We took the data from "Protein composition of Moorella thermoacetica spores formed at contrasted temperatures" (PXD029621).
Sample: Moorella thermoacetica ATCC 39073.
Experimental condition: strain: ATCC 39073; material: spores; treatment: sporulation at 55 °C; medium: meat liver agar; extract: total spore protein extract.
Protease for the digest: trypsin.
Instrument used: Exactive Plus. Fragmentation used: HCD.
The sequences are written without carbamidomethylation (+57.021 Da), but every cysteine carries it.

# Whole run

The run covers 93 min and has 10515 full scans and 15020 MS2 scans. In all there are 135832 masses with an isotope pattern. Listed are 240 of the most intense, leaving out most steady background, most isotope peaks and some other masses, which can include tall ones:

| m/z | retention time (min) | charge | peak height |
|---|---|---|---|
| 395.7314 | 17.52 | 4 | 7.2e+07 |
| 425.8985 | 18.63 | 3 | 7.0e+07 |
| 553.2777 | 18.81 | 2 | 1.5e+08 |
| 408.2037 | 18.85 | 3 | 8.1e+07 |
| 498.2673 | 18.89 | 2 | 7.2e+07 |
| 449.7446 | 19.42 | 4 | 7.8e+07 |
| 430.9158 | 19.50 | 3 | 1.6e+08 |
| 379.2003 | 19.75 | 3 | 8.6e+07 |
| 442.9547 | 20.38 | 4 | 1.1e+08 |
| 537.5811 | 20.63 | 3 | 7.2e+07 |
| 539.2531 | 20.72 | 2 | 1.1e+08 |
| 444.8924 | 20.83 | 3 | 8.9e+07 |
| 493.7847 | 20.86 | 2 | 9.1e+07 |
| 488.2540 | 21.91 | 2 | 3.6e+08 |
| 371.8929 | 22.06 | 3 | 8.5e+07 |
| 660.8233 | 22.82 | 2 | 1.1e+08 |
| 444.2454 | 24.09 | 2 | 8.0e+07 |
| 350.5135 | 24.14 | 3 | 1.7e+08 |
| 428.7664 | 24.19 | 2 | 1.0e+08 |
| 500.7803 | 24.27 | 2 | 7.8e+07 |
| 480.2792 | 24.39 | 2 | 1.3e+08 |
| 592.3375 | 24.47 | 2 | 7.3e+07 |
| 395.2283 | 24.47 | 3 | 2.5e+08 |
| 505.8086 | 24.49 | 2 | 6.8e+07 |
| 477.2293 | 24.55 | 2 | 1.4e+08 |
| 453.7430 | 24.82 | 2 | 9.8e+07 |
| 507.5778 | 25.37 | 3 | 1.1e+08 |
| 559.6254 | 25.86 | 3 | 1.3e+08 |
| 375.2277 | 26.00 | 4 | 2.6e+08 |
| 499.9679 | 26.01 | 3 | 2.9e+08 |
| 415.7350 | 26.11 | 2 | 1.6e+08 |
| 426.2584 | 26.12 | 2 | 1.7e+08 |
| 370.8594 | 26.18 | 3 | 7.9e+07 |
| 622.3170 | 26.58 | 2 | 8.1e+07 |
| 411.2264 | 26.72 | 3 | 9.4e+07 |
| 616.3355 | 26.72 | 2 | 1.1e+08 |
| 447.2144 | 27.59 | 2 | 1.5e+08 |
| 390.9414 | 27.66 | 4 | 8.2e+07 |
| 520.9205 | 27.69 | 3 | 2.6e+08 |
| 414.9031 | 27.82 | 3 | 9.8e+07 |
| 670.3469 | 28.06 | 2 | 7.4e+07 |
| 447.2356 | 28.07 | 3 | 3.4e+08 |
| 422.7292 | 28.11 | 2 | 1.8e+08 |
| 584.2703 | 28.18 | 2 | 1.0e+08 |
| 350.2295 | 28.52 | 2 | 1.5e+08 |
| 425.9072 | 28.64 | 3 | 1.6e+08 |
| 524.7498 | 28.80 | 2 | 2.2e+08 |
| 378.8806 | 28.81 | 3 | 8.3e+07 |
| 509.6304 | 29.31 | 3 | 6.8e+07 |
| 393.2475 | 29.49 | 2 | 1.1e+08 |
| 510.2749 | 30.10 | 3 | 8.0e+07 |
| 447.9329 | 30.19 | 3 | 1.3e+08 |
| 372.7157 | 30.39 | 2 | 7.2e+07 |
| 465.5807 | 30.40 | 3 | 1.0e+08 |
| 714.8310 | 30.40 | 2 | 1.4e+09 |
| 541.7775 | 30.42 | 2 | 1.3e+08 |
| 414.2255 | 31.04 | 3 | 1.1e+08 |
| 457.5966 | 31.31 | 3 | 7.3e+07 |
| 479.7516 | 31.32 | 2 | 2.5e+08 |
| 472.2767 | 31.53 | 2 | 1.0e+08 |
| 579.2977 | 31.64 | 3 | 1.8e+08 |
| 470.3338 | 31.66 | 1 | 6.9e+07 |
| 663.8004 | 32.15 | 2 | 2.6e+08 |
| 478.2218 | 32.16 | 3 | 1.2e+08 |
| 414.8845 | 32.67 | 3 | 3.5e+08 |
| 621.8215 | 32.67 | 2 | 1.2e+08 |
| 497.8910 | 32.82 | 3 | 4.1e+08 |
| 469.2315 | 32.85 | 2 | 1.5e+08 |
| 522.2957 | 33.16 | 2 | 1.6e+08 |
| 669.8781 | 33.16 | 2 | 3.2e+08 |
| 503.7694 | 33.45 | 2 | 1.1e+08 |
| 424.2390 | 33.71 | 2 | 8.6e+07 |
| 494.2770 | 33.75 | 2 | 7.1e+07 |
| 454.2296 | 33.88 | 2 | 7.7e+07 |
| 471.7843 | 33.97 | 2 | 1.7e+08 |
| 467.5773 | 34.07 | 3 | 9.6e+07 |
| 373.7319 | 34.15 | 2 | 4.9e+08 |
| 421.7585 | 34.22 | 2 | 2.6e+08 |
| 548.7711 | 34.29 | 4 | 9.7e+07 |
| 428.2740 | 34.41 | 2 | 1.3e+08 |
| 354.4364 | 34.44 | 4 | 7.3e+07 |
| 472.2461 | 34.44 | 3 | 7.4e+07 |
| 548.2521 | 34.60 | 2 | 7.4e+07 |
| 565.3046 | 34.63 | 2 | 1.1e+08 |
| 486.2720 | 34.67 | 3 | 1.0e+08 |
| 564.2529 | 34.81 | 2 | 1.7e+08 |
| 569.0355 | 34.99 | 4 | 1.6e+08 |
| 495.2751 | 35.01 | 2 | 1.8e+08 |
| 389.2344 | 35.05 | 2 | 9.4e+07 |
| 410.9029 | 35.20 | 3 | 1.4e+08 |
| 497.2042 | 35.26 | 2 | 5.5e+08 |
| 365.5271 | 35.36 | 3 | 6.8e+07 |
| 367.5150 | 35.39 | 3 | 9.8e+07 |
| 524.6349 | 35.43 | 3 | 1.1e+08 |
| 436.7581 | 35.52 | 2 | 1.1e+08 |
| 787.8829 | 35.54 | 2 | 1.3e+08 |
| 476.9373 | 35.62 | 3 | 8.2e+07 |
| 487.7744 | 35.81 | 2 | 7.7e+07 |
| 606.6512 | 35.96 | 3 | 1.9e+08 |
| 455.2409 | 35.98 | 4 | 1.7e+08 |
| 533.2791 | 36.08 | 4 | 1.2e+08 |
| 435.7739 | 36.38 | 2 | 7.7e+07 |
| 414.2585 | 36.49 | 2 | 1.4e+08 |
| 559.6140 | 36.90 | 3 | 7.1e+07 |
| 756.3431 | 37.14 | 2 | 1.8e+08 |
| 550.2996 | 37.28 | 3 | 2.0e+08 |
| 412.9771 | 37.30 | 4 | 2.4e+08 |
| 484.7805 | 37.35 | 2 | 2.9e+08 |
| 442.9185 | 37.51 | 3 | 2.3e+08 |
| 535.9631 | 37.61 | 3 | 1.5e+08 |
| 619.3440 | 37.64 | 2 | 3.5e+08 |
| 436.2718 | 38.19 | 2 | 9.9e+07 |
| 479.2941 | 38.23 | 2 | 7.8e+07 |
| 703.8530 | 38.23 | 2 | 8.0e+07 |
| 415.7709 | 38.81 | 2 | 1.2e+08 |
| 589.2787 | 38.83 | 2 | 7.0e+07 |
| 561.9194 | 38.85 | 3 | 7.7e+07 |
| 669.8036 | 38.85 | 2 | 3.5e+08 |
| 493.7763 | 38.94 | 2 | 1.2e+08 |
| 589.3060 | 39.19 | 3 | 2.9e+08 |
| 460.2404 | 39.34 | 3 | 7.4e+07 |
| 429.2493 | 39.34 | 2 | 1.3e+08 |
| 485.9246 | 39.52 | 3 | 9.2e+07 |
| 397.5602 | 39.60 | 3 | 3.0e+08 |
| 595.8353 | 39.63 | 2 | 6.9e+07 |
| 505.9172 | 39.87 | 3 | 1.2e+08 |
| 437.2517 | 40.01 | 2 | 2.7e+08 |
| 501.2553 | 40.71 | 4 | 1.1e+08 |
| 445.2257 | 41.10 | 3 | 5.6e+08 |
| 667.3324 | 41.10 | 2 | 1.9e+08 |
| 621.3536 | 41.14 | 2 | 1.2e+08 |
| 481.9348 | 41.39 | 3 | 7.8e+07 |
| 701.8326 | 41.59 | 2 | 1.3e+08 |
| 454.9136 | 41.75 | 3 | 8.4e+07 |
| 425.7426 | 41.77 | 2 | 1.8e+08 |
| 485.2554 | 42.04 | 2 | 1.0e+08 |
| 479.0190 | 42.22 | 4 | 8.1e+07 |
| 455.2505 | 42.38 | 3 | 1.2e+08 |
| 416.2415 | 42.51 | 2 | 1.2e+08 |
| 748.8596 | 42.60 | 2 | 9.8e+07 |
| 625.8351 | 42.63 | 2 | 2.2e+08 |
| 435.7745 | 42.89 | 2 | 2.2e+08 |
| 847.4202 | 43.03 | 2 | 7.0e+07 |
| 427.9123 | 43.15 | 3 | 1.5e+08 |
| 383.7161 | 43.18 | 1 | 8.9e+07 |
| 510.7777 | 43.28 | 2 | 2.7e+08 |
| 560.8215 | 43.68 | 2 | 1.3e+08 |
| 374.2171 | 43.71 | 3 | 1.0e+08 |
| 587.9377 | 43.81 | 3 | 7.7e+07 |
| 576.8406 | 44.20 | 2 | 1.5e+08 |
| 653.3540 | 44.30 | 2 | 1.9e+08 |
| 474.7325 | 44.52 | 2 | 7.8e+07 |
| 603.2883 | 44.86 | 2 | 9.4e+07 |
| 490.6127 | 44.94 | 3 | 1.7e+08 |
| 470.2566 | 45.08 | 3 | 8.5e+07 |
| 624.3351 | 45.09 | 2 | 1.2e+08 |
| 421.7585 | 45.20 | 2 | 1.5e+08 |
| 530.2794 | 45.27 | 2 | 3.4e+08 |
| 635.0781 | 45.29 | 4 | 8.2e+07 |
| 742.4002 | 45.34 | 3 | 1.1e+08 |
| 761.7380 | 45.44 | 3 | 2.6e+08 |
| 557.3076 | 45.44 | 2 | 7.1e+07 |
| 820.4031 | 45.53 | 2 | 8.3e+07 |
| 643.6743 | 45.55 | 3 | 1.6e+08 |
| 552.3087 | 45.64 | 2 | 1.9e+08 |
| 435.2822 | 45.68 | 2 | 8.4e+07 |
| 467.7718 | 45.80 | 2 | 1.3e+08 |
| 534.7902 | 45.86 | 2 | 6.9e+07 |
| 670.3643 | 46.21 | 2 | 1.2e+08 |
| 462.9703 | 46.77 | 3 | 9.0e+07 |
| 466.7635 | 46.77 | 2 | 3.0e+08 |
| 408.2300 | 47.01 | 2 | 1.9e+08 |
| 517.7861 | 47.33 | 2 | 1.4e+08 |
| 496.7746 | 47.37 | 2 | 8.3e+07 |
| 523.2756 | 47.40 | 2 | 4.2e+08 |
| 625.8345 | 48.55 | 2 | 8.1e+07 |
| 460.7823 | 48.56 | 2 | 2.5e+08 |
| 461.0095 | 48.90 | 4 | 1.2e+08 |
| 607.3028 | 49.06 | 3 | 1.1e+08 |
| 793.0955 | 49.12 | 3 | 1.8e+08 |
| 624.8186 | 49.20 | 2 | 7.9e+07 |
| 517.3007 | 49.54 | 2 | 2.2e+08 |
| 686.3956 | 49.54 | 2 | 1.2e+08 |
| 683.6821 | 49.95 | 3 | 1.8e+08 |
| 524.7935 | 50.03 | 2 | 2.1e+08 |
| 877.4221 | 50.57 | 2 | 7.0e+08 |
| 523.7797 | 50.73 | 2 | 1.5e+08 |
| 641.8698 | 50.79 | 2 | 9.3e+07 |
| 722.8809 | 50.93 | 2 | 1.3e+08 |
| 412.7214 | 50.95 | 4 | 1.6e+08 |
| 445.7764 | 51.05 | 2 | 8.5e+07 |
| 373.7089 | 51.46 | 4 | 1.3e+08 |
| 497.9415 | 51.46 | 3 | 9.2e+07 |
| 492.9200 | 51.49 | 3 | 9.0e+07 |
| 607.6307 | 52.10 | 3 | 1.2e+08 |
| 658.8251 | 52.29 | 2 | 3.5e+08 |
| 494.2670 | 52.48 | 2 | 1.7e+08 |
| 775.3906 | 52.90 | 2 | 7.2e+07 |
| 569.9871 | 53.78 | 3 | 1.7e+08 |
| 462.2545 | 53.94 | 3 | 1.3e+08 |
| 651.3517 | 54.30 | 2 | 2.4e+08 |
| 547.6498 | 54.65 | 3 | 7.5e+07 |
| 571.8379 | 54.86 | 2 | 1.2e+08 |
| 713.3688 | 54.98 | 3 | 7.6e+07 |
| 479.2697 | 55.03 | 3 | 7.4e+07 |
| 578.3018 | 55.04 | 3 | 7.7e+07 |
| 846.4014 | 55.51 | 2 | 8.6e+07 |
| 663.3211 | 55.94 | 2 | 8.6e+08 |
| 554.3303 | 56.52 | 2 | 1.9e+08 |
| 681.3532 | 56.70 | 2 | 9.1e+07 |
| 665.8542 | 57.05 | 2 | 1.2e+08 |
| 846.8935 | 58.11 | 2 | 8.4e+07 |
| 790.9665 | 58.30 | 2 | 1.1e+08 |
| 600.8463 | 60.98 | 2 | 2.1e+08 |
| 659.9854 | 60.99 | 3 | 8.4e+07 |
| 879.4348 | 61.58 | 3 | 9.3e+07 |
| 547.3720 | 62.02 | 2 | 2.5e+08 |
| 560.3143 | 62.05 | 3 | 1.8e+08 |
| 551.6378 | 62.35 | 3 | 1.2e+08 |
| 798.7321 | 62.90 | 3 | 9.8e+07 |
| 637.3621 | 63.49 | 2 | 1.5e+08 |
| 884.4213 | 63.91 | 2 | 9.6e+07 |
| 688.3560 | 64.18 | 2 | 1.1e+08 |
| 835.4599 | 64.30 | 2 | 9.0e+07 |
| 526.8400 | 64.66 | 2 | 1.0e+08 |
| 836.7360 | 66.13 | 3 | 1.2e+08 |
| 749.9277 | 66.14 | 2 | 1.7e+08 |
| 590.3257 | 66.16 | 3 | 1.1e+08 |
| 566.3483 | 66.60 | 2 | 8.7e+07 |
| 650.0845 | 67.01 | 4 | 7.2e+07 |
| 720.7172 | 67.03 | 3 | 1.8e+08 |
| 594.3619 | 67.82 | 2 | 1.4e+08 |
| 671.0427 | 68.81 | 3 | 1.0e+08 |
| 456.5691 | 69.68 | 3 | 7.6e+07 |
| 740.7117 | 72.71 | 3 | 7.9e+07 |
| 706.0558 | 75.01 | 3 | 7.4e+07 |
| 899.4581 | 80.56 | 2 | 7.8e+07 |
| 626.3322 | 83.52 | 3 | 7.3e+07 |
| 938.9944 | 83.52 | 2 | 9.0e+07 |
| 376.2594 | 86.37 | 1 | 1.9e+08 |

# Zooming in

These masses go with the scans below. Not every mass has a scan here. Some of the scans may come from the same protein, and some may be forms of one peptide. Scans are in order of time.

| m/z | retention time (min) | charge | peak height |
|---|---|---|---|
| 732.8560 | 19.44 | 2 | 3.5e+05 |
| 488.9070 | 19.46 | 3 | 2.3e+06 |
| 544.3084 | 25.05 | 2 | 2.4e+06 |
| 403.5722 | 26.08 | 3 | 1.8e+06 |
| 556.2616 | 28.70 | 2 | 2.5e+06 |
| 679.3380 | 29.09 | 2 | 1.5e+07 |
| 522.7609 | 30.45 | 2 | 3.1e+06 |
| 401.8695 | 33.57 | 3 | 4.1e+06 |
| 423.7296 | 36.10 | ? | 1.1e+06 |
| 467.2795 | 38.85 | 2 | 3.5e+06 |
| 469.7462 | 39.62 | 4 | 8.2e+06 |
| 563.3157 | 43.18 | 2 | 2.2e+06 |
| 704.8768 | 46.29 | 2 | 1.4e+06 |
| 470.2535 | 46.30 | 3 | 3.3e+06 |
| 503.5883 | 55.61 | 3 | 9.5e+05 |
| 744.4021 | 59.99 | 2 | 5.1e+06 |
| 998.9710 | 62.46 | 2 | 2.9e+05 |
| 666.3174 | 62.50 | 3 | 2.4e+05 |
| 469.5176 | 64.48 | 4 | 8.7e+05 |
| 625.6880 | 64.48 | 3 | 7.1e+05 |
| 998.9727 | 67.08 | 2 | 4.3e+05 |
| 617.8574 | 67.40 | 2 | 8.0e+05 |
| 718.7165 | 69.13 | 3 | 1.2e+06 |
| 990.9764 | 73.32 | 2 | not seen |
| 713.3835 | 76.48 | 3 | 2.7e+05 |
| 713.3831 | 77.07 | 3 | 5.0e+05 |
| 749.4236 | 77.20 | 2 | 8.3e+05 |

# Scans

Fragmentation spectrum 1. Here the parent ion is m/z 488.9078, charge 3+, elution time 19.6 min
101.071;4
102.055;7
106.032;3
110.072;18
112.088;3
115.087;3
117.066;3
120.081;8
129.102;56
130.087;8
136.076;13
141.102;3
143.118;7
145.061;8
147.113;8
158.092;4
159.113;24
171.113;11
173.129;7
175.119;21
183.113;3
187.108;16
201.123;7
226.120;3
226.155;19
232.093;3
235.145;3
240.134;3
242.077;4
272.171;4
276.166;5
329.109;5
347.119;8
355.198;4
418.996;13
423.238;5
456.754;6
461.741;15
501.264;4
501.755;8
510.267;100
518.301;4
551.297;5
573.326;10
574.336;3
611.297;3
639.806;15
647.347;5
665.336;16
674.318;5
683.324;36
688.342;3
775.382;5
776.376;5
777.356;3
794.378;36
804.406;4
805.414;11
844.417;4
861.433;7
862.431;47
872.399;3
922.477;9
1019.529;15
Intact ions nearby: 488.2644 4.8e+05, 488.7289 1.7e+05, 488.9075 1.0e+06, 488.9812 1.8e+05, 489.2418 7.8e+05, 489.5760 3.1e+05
Best candidate: VSGSDPKENQFTR
Confidence in the match: almost certain, 99%
Next best: none
Annotated peaks: 101.071 -> imm. Q | 102.055 -> imm. E | 112.088 -> imm. R-NH3 | 117.066 -> internal SG-CO | 120.081 -> imm. F | 145.061 -> internal SG | 158.092 -> y1-NH3 | 159.113 -> a2 | 175.119 -> y1 | 187.108 -> b2 | 226.120 -> b3-H2O | 226.155 -> internal PK | 232.093 -> internal SGS | 276.166 -> y2 | 347.119 -> internal SGSD | 355.198 -> internal PKE | 423.238 -> y3 | 461.741 -> y7^2 | 501.264 -> y8-H2O^2 | 501.755 -> y8-NH3^2 | 510.267 -> y8^2 | 551.297 -> y4 | 611.297 -> y10^2 | 639.806 -> y11^2 | 665.336 -> y5 | 674.318 -> y12-H2O^2 | 683.324 -> y12^2 | 776.376 -> y6-H2O | 777.356 -> y6-NH3 | 794.378 -> y6 | 922.477 -> y7 | 1019.529 -> y8

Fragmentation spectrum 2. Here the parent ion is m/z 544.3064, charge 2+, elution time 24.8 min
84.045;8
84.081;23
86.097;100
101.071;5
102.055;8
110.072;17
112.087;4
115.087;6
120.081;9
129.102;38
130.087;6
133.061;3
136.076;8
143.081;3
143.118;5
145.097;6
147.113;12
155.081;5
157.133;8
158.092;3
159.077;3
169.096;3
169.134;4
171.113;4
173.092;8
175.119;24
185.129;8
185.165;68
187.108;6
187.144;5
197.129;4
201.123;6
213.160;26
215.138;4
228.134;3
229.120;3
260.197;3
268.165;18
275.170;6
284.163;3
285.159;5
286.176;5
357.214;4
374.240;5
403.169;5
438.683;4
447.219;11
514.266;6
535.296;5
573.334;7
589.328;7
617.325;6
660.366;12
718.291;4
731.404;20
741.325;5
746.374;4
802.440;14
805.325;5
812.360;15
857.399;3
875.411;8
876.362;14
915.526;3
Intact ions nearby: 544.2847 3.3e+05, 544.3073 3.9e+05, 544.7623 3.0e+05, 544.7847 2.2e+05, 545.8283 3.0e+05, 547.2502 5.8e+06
Best candidate: ATLAAASQVGAK
Confidence in the match: almost certain, 99%
Next best: none
Annotated peaks: 84.045 -> imm. Q-NH3 | 84.081 -> imm. K-NH3 | 86.097 -> imm. L/I | 101.071 -> imm. Q | 129.102 -> y1-H2O | 130.087 -> y1-NH3 | 145.097 -> a2 | 147.113 -> y1 | 155.081 -> b2-H2O | 173.092 -> b2 | 201.123 -> y2-NH3 | 228.134 -> internal VGA | 268.165 -> b3-H2O | 275.170 -> y3 | 286.176 -> b3 | 357.214 -> b4 | 374.240 -> y4 | 589.328 -> y6 | 660.366 -> y7 | 731.404 -> y8 | 802.440 -> y9 | 915.526 -> y10

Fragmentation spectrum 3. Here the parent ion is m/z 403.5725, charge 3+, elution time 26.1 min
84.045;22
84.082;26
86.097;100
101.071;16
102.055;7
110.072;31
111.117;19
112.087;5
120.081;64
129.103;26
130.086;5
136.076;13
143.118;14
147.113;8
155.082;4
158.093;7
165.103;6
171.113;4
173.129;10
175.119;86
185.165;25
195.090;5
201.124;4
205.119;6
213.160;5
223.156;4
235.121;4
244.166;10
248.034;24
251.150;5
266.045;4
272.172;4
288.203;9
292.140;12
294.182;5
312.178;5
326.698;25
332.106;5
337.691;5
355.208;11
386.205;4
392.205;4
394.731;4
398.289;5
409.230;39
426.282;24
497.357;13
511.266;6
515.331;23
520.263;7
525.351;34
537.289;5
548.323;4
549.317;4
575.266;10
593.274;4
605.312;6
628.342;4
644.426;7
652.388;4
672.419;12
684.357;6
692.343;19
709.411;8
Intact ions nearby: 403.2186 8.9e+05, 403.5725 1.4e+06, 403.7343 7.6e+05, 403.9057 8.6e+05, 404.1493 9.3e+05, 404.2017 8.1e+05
Best candidate: RVVAVFQPHR
Confidence in the match: almost certain, 99%
Next best: none
Annotated peaks: 84.045 -> imm. Q-NH3 | 101.071 -> imm. Q | 110.072 -> imm. H | 112.087 -> imm. R-NH3 | 120.081 -> b2-NH3^2 | 158.093 -> y1-NH3 | 175.119 -> y1 | 205.119 -> y3^2 | 312.178 -> y2 | 392.205 -> y3-NH3 | 398.289 -> a4 | 409.230 -> y3 | 426.282 -> b4 | 497.357 -> a5 | 520.263 -> y4-NH3 | 525.351 -> b5 | 537.289 -> y4 | 644.426 -> a6 | 672.419 -> b6 | 684.357 -> y5

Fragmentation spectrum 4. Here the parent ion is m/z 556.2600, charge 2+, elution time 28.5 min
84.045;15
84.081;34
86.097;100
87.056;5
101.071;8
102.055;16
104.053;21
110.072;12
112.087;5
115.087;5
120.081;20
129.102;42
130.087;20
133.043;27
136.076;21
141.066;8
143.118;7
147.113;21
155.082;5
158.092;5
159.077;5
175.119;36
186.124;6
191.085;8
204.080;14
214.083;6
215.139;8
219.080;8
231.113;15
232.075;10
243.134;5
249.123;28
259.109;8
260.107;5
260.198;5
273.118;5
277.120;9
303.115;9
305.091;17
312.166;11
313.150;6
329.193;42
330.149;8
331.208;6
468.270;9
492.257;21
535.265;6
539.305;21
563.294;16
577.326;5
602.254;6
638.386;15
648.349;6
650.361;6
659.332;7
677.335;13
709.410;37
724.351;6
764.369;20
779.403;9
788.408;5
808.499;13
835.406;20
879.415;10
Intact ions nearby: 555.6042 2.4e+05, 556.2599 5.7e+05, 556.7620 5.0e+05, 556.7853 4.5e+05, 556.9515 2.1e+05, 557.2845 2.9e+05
Best candidate: EFASNAYPGR
Confidence in the match: almost certain, 99%
Next best: none
Annotated peaks: 84.045 -> imm. E-H2O | 87.056 -> imm. N | 102.055 -> a1 | 112.087 -> imm. R-NH3 | 120.081 -> imm. F | 136.076 -> imm. Y | 158.092 -> y1-NH3 | 175.119 -> y1 | 249.123 -> a2 | 259.109 -> b2-H2O | 273.118 -> internal ASN | 277.120 -> b2 | 312.166 -> y3-NH3 | 329.193 -> y3 | 330.149 -> b3-H2O | 492.257 -> y4 | 563.294 -> y5 | 602.254 -> b6-H2O | 677.335 -> y6 | 764.369 -> y7 | 835.406 -> y8

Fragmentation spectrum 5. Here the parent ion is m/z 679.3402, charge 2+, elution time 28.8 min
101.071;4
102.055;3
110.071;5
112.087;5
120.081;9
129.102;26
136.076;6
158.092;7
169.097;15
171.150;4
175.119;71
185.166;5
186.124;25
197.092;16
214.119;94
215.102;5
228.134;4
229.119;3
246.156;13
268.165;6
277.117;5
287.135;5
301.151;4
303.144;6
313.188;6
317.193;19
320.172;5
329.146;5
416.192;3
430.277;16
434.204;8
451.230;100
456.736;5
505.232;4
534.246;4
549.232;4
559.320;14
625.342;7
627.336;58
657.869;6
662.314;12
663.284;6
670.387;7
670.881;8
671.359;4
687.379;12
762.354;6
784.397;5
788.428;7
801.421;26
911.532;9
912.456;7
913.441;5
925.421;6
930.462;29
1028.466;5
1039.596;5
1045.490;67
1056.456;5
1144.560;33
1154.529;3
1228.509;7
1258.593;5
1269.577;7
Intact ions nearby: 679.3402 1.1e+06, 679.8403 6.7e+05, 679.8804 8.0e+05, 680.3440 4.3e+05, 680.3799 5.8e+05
Best candidate: VNVDENQELAAR
Confidence in the match: almost certain, 99%
Next best: none
Annotated peaks: 101.071 -> imm. Q | 102.055 -> imm. E | 112.087 -> imm. R-NH3 | 158.092 -> y1-NH3 | 175.119 -> y1 | 186.124 -> a2 | 197.092 -> b2-NH3 | 214.119 -> b2 | 215.102 -> internal VD | 246.156 -> y2 | 313.188 -> b3 | 317.193 -> y3 | 329.146 -> internal NVD | 430.277 -> y4 | 559.320 -> y5 | 687.379 -> y6 | 784.397 -> y7-NH3 | 801.421 -> y7 | 912.456 -> y8-H2O | 913.441 -> y8-NH3 | 930.462 -> y8 | 1028.466 -> y9-NH3 | 1045.490 -> y9 | 1144.560 -> y10 | 1258.593 -> y11

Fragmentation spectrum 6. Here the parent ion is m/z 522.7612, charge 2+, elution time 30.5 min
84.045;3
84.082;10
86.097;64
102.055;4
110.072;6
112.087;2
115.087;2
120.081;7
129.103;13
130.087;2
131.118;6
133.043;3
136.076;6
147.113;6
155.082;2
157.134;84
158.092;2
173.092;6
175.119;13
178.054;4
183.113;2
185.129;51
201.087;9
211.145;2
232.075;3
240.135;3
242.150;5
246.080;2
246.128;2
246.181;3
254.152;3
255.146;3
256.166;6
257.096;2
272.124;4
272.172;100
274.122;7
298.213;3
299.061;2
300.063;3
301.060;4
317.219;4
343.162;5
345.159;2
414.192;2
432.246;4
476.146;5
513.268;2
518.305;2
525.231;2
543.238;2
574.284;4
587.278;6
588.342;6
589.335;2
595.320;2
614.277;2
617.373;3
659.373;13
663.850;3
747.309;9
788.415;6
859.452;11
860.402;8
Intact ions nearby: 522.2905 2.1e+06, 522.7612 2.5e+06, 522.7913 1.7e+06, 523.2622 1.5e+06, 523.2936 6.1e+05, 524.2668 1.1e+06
Best candidate: AILCAEDPR
Confidence in the match: almost certain, 99%
Next best: none
Annotated peaks: 84.045 -> imm. E-H2O | 86.097 -> imm. L/I | 102.055 -> imm. E | 112.087 -> imm. R-NH3 | 133.043 -> imm. C(cam) | 157.134 -> a2 | 158.092 -> y1-NH3 | 173.092 -> internal AE-CO | 175.119 -> y1 | 185.129 -> b2 | 201.087 -> internal AE | 232.075 -> internal CA | 246.128 -> internal LC-CO | 255.146 -> y2-NH3 | 272.172 -> y2 | 274.122 -> internal LC | 298.213 -> b3 | 345.159 -> internal LCA | 476.146 -> internal CAED | 587.278 -> y5 | 747.309 -> y6 | 860.402 -> y7
Another precursor seems to contribute: ALAEAGVDAVK/2 at m/z 522.29, with 147.113 -> y1 | 246.181 -> y2 | 256.166 -> b3 | 317.219 -> y3 | 432.246 -> y4 | 513.268 -> b6 | 659.373 -> y7 | 788.415 -> y8 | 859.452 -> y9

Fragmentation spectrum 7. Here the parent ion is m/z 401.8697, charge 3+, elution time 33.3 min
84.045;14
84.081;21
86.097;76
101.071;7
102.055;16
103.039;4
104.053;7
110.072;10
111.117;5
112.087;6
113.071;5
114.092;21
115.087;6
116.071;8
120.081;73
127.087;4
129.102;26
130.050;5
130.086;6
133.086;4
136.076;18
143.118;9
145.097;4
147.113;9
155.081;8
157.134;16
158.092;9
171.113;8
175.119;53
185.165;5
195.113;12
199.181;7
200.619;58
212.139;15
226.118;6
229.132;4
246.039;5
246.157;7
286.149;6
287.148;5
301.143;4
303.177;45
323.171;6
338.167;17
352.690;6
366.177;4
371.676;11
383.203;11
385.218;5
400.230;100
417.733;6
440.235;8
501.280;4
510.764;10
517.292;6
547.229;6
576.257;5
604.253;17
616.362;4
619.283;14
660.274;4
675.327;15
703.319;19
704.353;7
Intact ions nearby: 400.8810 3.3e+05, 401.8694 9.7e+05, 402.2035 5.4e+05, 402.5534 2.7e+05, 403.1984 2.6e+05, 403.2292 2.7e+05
Best candidate: unknown

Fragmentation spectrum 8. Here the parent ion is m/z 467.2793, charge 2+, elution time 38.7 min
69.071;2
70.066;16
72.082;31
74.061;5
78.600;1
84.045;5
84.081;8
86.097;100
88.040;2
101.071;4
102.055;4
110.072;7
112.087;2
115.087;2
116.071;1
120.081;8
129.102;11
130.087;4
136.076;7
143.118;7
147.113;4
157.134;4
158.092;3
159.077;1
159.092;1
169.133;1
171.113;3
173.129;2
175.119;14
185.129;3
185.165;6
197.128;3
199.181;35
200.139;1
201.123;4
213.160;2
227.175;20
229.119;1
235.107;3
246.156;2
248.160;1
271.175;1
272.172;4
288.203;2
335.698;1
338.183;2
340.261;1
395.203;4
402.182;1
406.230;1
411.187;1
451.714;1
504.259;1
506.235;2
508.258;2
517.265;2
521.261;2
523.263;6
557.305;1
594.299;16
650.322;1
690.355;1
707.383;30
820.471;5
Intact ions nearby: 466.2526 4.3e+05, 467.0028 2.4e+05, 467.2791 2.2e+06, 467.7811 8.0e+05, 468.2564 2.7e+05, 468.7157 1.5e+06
Best candidate: ILLAQGYR
Confidence in the match: almost certain, 99%
Next best: none
Annotated peaks: 84.045 -> imm. Q-NH3 | 86.097 -> imm. L/I | 101.071 -> imm. Q | 112.087 -> imm. R-NH3 | 136.076 -> imm. Y | 157.134 -> internal LA-CO | 158.092 -> y1-NH3 | 175.119 -> y1 | 185.129 -> internal LA | 199.181 -> a2 | 227.175 -> b2 | 338.183 -> y2 | 340.261 -> b3 | 395.203 -> y3 | 506.235 -> y4-NH3 | 523.263 -> y4 | 594.299 -> y5 | 690.355 -> y6-NH3 | 707.383 -> y6 | 820.471 -> y7

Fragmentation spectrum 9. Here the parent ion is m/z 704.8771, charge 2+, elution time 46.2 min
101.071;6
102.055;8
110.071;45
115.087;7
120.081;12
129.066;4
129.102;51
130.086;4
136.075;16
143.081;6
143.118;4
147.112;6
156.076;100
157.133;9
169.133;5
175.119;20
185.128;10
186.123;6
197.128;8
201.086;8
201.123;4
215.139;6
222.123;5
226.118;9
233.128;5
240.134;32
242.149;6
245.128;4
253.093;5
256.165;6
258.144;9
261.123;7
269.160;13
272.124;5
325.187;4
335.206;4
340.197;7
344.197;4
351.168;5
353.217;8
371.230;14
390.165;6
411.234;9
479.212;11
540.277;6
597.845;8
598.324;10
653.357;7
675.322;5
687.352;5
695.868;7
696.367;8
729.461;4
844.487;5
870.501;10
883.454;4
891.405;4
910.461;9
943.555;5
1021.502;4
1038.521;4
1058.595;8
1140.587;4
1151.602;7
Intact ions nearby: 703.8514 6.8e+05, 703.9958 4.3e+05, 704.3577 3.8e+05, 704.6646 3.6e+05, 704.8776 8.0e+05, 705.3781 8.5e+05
Best candidate: EKLQEQLEAAIH
Confidence in the match: almost certain, 99%
Next best: none
Annotated peaks: 101.071 -> imm. Q | 102.055 -> a1 | 110.071 -> imm. H | 115.087 -> internal AA-CO | 143.081 -> internal AA | 156.076 -> y1 | 157.133 -> internal AI-CO | 185.128 -> internal AI | 201.086 -> internal EA | 240.134 -> b2-H2O | 242.149 -> internal LQ | 256.165 -> internal AAI | 258.144 -> b2 | 269.160 -> y2 | 272.124 -> internal EAA | 340.197 -> y3 | 353.217 -> b3-H2O | 371.230 -> b3 | 411.234 -> y4 | 540.277 -> y5 | 653.357 -> y6 | 695.868 -> p-H2O^2 | 696.367 -> p-NH3^2 | 910.461 -> y8 | 1038.521 -> y9 | 1140.587 -> b10 | 1151.602 -> y10

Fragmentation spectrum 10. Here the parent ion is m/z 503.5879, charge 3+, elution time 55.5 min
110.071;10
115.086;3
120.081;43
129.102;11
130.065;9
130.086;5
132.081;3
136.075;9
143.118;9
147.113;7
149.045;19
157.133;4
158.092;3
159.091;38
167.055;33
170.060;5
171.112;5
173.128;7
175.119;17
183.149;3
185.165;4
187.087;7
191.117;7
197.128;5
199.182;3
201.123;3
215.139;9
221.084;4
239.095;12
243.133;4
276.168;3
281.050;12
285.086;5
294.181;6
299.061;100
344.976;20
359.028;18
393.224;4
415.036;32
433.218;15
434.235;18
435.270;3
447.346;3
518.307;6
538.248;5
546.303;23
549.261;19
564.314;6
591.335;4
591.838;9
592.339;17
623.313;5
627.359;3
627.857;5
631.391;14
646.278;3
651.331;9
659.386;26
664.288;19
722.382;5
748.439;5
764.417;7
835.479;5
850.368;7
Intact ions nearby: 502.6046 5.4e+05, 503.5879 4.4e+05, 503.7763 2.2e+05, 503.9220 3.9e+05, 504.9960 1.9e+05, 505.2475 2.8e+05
Best candidate: RFEILWDDGTTR
Confidence in the match: almost certain, 99%
Next best: none
Annotated peaks: 120.081 -> imm. F | 158.092 -> y1-NH3 | 159.091 -> imm. W | 175.119 -> y1 | 276.168 -> y2 | 433.218 -> b3 | 434.235 -> y4 | 518.307 -> a4 | 546.303 -> b4 | 549.261 -> y5 | 631.391 -> a5 | 646.278 -> y6-H2O | 659.386 -> b5 | 664.288 -> y6 | 850.368 -> y7

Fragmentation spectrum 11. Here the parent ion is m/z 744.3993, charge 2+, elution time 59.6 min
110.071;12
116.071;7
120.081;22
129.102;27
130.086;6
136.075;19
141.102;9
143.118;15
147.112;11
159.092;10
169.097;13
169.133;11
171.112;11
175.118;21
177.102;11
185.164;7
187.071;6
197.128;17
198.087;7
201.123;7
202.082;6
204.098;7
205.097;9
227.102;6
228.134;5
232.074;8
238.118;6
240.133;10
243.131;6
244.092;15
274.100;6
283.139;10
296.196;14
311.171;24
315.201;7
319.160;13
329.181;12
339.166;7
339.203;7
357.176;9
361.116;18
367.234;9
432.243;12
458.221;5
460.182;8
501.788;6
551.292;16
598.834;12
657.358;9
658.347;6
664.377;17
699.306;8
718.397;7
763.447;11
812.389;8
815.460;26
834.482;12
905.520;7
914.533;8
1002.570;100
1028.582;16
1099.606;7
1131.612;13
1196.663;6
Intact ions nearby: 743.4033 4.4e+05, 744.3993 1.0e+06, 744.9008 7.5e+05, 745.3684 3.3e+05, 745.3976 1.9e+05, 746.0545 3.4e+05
Best candidate: EGGLEPAAVIGGYVR
Confidence in the match: almost certain, 99%
Next best: none
Annotated peaks: 136.075 -> imm. Y | 175.118 -> y1 | 187.071 -> b2 | 228.134 -> internal GGL | 240.133 -> internal PAA | 244.092 -> b3 | 329.181 -> a4 | 339.166 -> b4-H2O | 339.203 -> internal PAAV | 357.176 -> b4 | 501.788 -> y10^2 | 551.292 -> y5 | 664.377 -> y6 | 763.447 -> y7 | 834.482 -> y8 | 905.520 -> y9 | 1002.570 -> y10 | 1131.612 -> y11

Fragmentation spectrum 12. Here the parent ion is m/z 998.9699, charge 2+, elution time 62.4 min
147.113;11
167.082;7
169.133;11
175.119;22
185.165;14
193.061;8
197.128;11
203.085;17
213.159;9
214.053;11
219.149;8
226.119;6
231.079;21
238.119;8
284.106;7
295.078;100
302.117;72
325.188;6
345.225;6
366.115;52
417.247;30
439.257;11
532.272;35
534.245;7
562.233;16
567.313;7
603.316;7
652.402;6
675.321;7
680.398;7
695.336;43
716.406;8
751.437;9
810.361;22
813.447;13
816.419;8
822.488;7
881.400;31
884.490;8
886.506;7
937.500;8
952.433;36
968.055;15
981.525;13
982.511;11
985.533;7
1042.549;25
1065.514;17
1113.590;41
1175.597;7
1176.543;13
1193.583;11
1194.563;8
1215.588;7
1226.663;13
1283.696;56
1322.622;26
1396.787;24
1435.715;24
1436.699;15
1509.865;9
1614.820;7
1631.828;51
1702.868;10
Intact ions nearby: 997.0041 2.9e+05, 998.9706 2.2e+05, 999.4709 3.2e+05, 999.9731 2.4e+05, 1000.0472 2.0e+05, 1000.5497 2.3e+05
Best candidate: M[Oxidation]M[Oxidation]APVLEQLAADYDGNVK
Confidence in the match: almost certain, 99%
Next best: none
Annotated peaks: 147.113 -> y1 | 169.133 -> internal PV-CO | 185.165 -> internal VL-CO | 197.128 -> internal PV | 213.159 -> internal VL | 231.079 -> b2-CH4SO | 295.078 -> b2 | 302.117 -> b3-CH4SO | 366.115 -> b3 | 417.247 -> y4 | 439.257 -> internal PVLE | 532.272 -> y5 | 534.245 -> a5 | 562.233 -> b5 | 567.313 -> internal PVLEQ | 675.321 -> b6 | 680.398 -> internal PVLEQL | 695.336 -> y6 | 810.361 -> y7 | 816.419 -> y15^2 | 881.400 -> y8 | 952.433 -> y9 | 1065.514 -> y10 | 1176.543 -> y11-NH3 | 1193.583 -> y11 | 1322.622 -> y12 | 1435.715 -> y13 | 1631.828 -> y15 | 1702.868 -> y16

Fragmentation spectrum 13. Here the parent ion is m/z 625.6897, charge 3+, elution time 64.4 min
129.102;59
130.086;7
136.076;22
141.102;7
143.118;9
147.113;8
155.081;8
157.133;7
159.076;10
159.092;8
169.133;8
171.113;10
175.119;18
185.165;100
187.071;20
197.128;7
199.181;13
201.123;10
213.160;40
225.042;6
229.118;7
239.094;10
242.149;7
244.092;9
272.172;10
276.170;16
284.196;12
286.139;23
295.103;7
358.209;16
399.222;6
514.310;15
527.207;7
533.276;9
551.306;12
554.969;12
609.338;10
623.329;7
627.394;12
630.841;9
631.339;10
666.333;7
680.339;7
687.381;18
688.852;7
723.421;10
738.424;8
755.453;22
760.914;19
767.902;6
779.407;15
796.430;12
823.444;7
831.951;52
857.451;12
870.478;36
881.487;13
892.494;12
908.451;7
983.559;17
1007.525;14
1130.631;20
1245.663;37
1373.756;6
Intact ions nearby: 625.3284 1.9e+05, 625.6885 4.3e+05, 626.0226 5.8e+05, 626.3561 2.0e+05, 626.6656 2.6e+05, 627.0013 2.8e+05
Best candidate: IVAAFKDFIDQIRPGGK
Confidence in the match: almost certain, 99%
Next best: none
Annotated peaks: 129.102 -> y1-H2O | 130.086 -> y1-NH3 | 143.118 -> internal VA-CO | 147.113 -> y1 | 155.081 -> internal PG | 171.113 -> internal VA | 185.165 -> a2 | 201.123 -> internal ID-CO | 213.160 -> b2 | 229.118 -> internal ID | 242.149 -> internal QI | 244.092 -> internal DQ | 276.170 -> internal FK | 284.196 -> b3 | 358.209 -> y4 | 514.310 -> y5 | 554.969 -> y15^3 | 623.329 -> y11^2 | 627.394 -> y6 | 687.381 -> y12^2 | 738.424 -> y7-NH3 | 755.453 -> y7 | 760.914 -> y13^2 | 796.430 -> y14^2 | 823.444 -> y15-NH3^2 | 831.951 -> y15^2 | 870.478 -> y8 | 881.487 -> y16^2 | 892.494 -> b8 | 983.559 -> y9 | 1130.631 -> y10 | 1245.663 -> y11 | 1373.756 -> y12

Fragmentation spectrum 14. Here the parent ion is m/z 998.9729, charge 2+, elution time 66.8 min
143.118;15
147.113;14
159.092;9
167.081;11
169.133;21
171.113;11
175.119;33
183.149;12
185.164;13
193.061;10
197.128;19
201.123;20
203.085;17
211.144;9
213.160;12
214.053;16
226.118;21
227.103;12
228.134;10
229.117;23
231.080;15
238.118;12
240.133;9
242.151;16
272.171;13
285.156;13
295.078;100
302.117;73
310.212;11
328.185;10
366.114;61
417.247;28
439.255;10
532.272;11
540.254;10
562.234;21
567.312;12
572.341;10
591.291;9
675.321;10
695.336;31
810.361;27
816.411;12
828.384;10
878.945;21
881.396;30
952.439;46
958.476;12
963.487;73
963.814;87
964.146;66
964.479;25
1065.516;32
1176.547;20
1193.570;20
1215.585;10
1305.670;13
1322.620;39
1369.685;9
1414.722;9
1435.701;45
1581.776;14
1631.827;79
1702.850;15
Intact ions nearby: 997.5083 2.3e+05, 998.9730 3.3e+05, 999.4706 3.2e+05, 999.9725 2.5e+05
Same precursor as scan 12, but 4 min later. The peaks in common include scan 12's y9, y10, y11, y12, y13, y15, y15^2 and y16.
Best candidate: M[Oxidation]M[Oxidation]APVLEQLAADYDGNVK
Confidence in the match: almost certain, 99%
Next best: none
Annotated peaks: 147.113 -> y1 | 169.133 -> internal PV-CO | 185.164 -> internal VL-CO | 197.128 -> internal PV | 213.160 -> internal VL | 231.080 -> b2-CH4SO | 242.151 -> internal QL | 295.078 -> b2 | 302.117 -> b3-CH4SO | 310.212 -> internal PVL | 366.114 -> b3 | 417.247 -> y4 | 439.255 -> internal PVLE | 532.272 -> y5 | 562.234 -> b5 | 567.312 -> internal PVLEQ | 675.321 -> b6 | 695.336 -> y6 | 810.361 -> y7 | 816.411 -> y15^2 | 881.396 -> y8 | 952.439 -> y9 | 1065.516 -> y10 | 1176.547 -> y11-NH3 | 1193.570 -> y11 | 1322.620 -> y12 | 1435.701 -> y13 | 1631.827 -> y15 | 1702.850 -> y16

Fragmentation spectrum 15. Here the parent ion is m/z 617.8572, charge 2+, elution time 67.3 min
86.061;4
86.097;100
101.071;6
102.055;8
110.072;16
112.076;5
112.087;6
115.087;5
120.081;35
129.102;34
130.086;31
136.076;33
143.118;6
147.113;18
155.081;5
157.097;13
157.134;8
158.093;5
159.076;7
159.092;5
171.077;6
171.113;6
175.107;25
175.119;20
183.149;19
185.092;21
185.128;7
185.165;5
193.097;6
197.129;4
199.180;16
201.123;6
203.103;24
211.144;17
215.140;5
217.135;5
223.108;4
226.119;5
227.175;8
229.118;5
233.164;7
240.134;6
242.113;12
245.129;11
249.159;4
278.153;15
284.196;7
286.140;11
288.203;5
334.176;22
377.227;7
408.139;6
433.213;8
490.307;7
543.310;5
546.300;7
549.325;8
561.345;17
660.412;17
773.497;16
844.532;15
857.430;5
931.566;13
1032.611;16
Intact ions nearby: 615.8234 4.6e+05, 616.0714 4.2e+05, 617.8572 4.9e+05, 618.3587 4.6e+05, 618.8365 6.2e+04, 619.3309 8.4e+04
Best candidate: TTTSALVALVMK
Confidence in the match: almost certain, 99%
Next best: none
Annotated peaks: 86.097 -> imm. L/I | 129.102 -> y1-H2O | 130.086 -> y1-NH3 | 143.118 -> internal VA-CO | 147.113 -> y1 | 157.134 -> internal AL-CO | 159.076 -> internal SA | 171.113 -> internal VA | 175.107 -> a2 | 185.092 -> b2-H2O | 185.128 -> internal AL | 203.103 -> b2 | 278.153 -> y2 | 284.196 -> internal ALV | 286.140 -> b3-H2O | 490.307 -> y4 | 561.345 -> y5 | 660.412 -> y6 | 773.497 -> y7 | 844.532 -> y8 | 931.566 -> y9 | 1032.611 -> y10

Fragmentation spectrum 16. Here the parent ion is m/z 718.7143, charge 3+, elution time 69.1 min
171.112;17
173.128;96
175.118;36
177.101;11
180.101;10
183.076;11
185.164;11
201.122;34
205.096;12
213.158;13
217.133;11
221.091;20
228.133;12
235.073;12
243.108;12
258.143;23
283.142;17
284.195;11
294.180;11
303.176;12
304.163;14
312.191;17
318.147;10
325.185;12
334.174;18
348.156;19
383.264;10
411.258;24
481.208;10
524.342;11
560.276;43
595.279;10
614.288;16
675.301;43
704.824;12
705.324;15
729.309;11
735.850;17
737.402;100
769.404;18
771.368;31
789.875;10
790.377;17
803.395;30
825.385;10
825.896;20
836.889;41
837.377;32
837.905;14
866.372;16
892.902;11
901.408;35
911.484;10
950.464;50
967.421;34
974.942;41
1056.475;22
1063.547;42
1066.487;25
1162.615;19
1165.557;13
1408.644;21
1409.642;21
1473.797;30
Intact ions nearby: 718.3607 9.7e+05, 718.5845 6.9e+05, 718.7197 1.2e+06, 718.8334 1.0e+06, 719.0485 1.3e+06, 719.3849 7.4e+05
Best candidate: YGIM[Oxidation]SIPTLVIFKDGAEAGR
Confidence in the match: almost certain, 99%
Next best: none
Annotated peaks: 175.118 -> y1 | 221.091 -> b2 | 294.180 -> internal IPT-H2O | 303.176 -> y3 | 312.191 -> internal IPT | 318.147 -> internal GIM[Oxidation] | 334.174 -> b3 | 348.156 -> internal IM[Oxidation]S | 411.258 -> internal PTLV | 481.208 -> b4 | 524.342 -> internal PTLVI | 560.276 -> y6 | 675.301 -> y7 | 737.402 -> y14^2 | 803.395 -> y8 | 950.464 -> y9 | 1063.547 -> y10 | 1162.615 -> y11 | 1473.797 -> y14
Another precursor seems to contribute: TVGFVAGLGGEVVTHDEFYR/3 at m/z 718.36, with 201.122 -> b2 | 258.143 -> b3 | 614.288 -> y4 | 866.372 -> y6 | 967.421 -> y7 | 1066.487 -> y8 | 1165.557 -> y9 | 1408.644 -> y12

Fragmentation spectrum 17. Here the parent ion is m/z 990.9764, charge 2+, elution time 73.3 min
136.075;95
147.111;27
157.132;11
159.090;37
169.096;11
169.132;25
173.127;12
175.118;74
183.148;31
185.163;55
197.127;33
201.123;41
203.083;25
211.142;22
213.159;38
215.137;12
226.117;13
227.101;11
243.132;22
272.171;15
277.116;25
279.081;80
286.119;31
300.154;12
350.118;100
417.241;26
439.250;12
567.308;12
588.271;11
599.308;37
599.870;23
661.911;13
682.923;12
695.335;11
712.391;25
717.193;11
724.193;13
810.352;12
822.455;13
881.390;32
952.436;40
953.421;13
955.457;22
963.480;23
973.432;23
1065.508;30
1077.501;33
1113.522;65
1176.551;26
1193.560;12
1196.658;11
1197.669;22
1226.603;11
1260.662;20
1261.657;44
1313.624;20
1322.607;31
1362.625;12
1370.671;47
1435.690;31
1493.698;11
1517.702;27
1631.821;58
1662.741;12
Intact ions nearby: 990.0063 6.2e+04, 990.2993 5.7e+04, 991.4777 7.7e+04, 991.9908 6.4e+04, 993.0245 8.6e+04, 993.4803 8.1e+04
Compared with scan 12, the neutral mass is about 15.99 Da lighter. Shared peaks include scan 12's y7, y8, y9, y10, y11, y12, y13 and y15. Moved by the same mass: that scan's b3 to 350.118.
Best candidate: MM[Oxidation]APVLEQLAADYDGNVK
Confidence in the match: more likely than not, 80%
Next best: M[Oxidation]MAPVLEQLAADYDGNVK, less likely, 20%
Annotated peaks, assuming the first: 136.075 -> imm. Y | 147.111 -> y1 | 279.081 -> b2 | 286.119 -> b3-CH4SO | 350.118 -> b3 | 417.241 -> y4 | 439.250 -> internal PVLE | 567.308 -> internal PVLEQ | 695.335 -> y6 | 810.352 -> y7 | 881.390 -> y8 | 952.436 -> y9 | 1065.508 -> y10 | 1176.551 -> y11-NH3 | 1193.560 -> y11 | 1322.607 -> y12 | 1435.690 -> y13 | 1631.821 -> y15

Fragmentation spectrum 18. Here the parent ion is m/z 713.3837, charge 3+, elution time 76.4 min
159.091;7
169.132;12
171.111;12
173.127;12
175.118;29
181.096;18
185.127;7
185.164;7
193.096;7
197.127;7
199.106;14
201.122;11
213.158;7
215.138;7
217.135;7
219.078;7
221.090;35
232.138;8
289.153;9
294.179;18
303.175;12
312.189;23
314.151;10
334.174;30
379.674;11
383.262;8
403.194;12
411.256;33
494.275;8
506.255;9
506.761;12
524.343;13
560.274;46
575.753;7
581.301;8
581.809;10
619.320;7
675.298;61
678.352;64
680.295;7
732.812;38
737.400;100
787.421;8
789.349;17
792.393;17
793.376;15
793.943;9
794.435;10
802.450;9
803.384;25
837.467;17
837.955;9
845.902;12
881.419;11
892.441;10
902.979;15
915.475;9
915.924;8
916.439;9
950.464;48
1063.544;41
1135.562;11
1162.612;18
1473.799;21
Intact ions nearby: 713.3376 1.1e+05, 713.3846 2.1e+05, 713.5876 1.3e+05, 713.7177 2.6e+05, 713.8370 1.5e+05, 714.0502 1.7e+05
Against scan 16, this peptide measures about 15.99 Da lighter. The peaks in common include that scan's y3, y6, y7, y9, y10, y11, y14 and y14^2.
Best candidate: YGIMSIPTLVIFKDGAEAGR
Confidence in the match: almost certain, 99%
Next best: none
Annotated peaks: 171.111 -> internal GI | 173.127 -> internal SI-CO | 175.118 -> y1 | 181.096 -> internal PT-H2O | 185.164 -> internal LV-CO | 193.096 -> a2 | 197.127 -> internal TL-H2O | 199.106 -> internal PT | 201.122 -> internal SI | 213.158 -> internal LV | 215.138 -> internal TL | 219.078 -> internal MS | 221.090 -> b2 | 232.138 -> y2 | 294.179 -> internal IPT-H2O | 303.175 -> y3 | 312.189 -> internal IPT | 334.174 -> b3 | 411.256 -> internal PTLV | 524.343 -> internal PTLVI | 560.274 -> y6 | 581.809 -> y11^2 | 675.298 -> y7 | 737.400 -> y14^2 | 793.943 -> y15^2 | 837.467 -> y16^2 | 902.979 -> y17^2 | 950.464 -> y9 | 1063.544 -> y10 | 1162.612 -> y11 | 1473.799 -> y14

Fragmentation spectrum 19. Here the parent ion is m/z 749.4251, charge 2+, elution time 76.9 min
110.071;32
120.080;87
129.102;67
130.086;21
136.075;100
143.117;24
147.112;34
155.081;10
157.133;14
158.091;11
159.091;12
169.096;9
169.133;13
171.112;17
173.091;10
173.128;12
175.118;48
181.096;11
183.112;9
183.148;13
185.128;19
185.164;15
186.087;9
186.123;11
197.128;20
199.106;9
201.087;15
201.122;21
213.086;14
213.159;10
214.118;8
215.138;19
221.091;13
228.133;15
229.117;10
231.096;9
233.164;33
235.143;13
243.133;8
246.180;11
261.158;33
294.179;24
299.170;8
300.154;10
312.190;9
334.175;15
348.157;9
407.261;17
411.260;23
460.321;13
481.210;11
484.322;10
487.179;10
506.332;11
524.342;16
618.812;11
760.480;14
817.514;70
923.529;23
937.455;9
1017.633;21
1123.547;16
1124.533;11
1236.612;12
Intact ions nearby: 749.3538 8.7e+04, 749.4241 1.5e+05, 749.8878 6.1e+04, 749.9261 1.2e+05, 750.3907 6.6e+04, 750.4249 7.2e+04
Against scan 16, the neutral mass is about 656.29 Da lighter. Shared peaks include that scan's b2, b3 and b4. Shifted by that mass: scan 16's y8 to 147.112 (y1 here), y9 to 294.179 (y2 here), y10 to 407.261 (y3 here), y11 to 506.332 (y4 here), y14 to 817.514 (y7 here).
Best candidate: YGIM[Oxidation]SIPTLVIFK
Confidence in the match: almost certain, 99%
Next best: none
Annotated peaks: 120.080 -> imm. F | 129.102 -> y1-H2O | 130.086 -> y1-NH3 | 136.075 -> imm. Y | 147.112 -> y1 | 221.091 -> b2 | 294.179 -> y2 | 312.190 -> internal IPT | 334.175 -> b3 | 348.157 -> internal IM[Oxidation]S | 407.261 -> y3 | 411.260 -> internal PTLV | 481.210 -> b4 | 506.332 -> y4 | 524.342 -> internal PTLVI | 817.514 -> y7 | 1017.633 -> y9

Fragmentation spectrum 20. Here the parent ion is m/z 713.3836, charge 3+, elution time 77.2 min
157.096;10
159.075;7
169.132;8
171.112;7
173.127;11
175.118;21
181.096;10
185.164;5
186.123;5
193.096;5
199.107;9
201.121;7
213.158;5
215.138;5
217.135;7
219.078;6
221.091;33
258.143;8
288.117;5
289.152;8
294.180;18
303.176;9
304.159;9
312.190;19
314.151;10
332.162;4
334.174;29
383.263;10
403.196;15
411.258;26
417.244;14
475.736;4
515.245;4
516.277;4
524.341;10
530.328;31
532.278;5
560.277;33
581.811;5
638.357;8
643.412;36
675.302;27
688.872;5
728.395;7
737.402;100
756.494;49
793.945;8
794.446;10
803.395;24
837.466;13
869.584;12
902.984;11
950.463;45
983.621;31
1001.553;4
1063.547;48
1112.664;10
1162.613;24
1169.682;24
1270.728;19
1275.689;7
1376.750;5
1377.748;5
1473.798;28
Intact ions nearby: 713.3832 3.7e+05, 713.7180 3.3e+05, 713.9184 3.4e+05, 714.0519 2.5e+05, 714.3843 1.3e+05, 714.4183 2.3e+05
The same precursor as scan 18. The peaks in common include scan 18's y10, y11, y11^2, y14, y14^2, y15^2, y16^2 and y17^2.
Best candidate: YGIMSIPTLVIFKDGAEAGR
Confidence in the match: almost certain, 99%
Next best: none
Annotated peaks: 171.112 -> internal GI | 173.127 -> internal SI-CO | 175.118 -> y1 | 181.096 -> internal PT-H2O | 185.164 -> internal LV-CO | 193.096 -> a2 | 199.107 -> internal PT | 201.121 -> internal SI | 213.158 -> internal LV | 215.138 -> internal TL | 219.078 -> internal MS | 221.091 -> b2 | 294.180 -> internal IPT-H2O | 303.176 -> y3 | 312.190 -> internal IPT | 314.151 -> internal IMS-H2O | 332.162 -> internal IMS | 334.174 -> b3 | 411.258 -> internal PTLV | 475.736 -> y9^2 | 524.341 -> internal PTLVI | 532.278 -> y10^2 | 560.277 -> y6 | 581.811 -> y11^2 | 638.357 -> y12^2 | 675.302 -> y7 | 688.872 -> y13^2 | 728.395 -> y14-H2O^2 | 737.402 -> y14^2 | 793.945 -> y15^2 | 794.446 -> y15^2 M+1 | 803.395 -> y8 | 837.466 -> y16^2 | 902.984 -> y17^2 | 950.463 -> y9 | 1063.547 -> y10 | 1162.613 -> y11 | 1275.689 -> y12 | 1376.750 -> y13 | 1377.748 -> y13 M+1 | 1473.798 -> y14
Another precursor seems to contribute: GVTGENLLILLER/2 at m/z 713.92, with 157.096 -> b2 | 258.143 -> b3 | 304.159 -> y2 | 417.244 -> y3 | 530.328 -> y4 | 643.412 -> y5 | 756.494 -> y6 | 983.621 -> y8 | 1112.664 -> y9 | 1169.682 -> y10 | 1270.728 -> y11

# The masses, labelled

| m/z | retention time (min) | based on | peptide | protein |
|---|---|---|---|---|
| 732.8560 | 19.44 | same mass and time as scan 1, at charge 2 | VSGSDPKENQFTR | murC |
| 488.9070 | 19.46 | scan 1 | VSGSDPKENQFTR | murC |
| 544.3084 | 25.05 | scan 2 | ATLAAASQVGAK | murC |
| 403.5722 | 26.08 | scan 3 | RVVAVFQPHR | murC |
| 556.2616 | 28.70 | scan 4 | EFASNAYPGR | murC |
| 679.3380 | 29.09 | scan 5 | VNVDENQELAAR | Thioredoxin (Q2RJZ5) |
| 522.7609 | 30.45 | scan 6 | AILCAEDPR | murC |
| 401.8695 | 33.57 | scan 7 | unlabelled | - |
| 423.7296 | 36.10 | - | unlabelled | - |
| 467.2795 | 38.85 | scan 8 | ILLAQGYR | murC |
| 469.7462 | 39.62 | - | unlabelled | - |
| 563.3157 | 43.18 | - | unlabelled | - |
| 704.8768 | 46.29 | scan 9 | EKLQEQLEAAIH | Thioredoxin (Q2RJZ5) |
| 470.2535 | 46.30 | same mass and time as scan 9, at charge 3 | EKLQEQLEAAIH | Thioredoxin (Q2RJZ5) |
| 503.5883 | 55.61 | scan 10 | RFEILWDDGTTR | murC |
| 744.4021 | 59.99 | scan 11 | EGGLEPAAVIGGYVR | murC |
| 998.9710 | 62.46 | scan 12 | M[Oxidation]M[Oxidation]APVLEQLAADYDGNVK | Thioredoxin (Q2RJZ5) |
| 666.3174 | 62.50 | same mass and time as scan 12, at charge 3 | M[Oxidation]M[Oxidation]APVLEQLAADYDGNVK | Thioredoxin (Q2RJZ5) |
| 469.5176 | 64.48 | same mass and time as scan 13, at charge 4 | IVAAFKDFIDQIRPGGK | murC |
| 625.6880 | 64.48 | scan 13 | IVAAFKDFIDQIRPGGK | murC |
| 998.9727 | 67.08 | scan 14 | M[Oxidation]M[Oxidation]APVLEQLAADYDGNVK | Thioredoxin (Q2RJZ5) |
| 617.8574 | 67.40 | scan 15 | TTTSALVALVMK | murC |
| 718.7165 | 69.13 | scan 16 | YGIM[Oxidation]SIPTLVIFKDGAEAGR | Thioredoxin (Q2RJZ5) |
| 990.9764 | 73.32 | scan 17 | MM[Oxidation]APVLEQLAADYDGNVK (site uncertain) | Thioredoxin (Q2RJZ5) |
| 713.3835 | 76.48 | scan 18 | YGIMSIPTLVIFKDGAEAGR | Thioredoxin (Q2RJZ5) |
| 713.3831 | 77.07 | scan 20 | YGIMSIPTLVIFKDGAEAGR | Thioredoxin (Q2RJZ5) |
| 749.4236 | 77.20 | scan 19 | YGIM[Oxidation]SIPTLVIFK | Thioredoxin (Q2RJZ5) |

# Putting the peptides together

- Scans 1, 2, 3, 4, 6, 8, 10, 11, 13 and 15: 10 peptides of UDP-N-acetylmuramate--L-alanine ligase (murC, Q2RK78). These scans cover residues 26-46, 120-156, 198-223, 315-326 and 340-361 of its 468 residues.
- Scans 5, 9, 12, 14, 16, 17, 18, 19 and 20: 5 peptides of Thioredoxin (Moth_0927, Q2RJZ5). These scans cover residues 37-54, 58-89 and 97-108 of its 108 residues.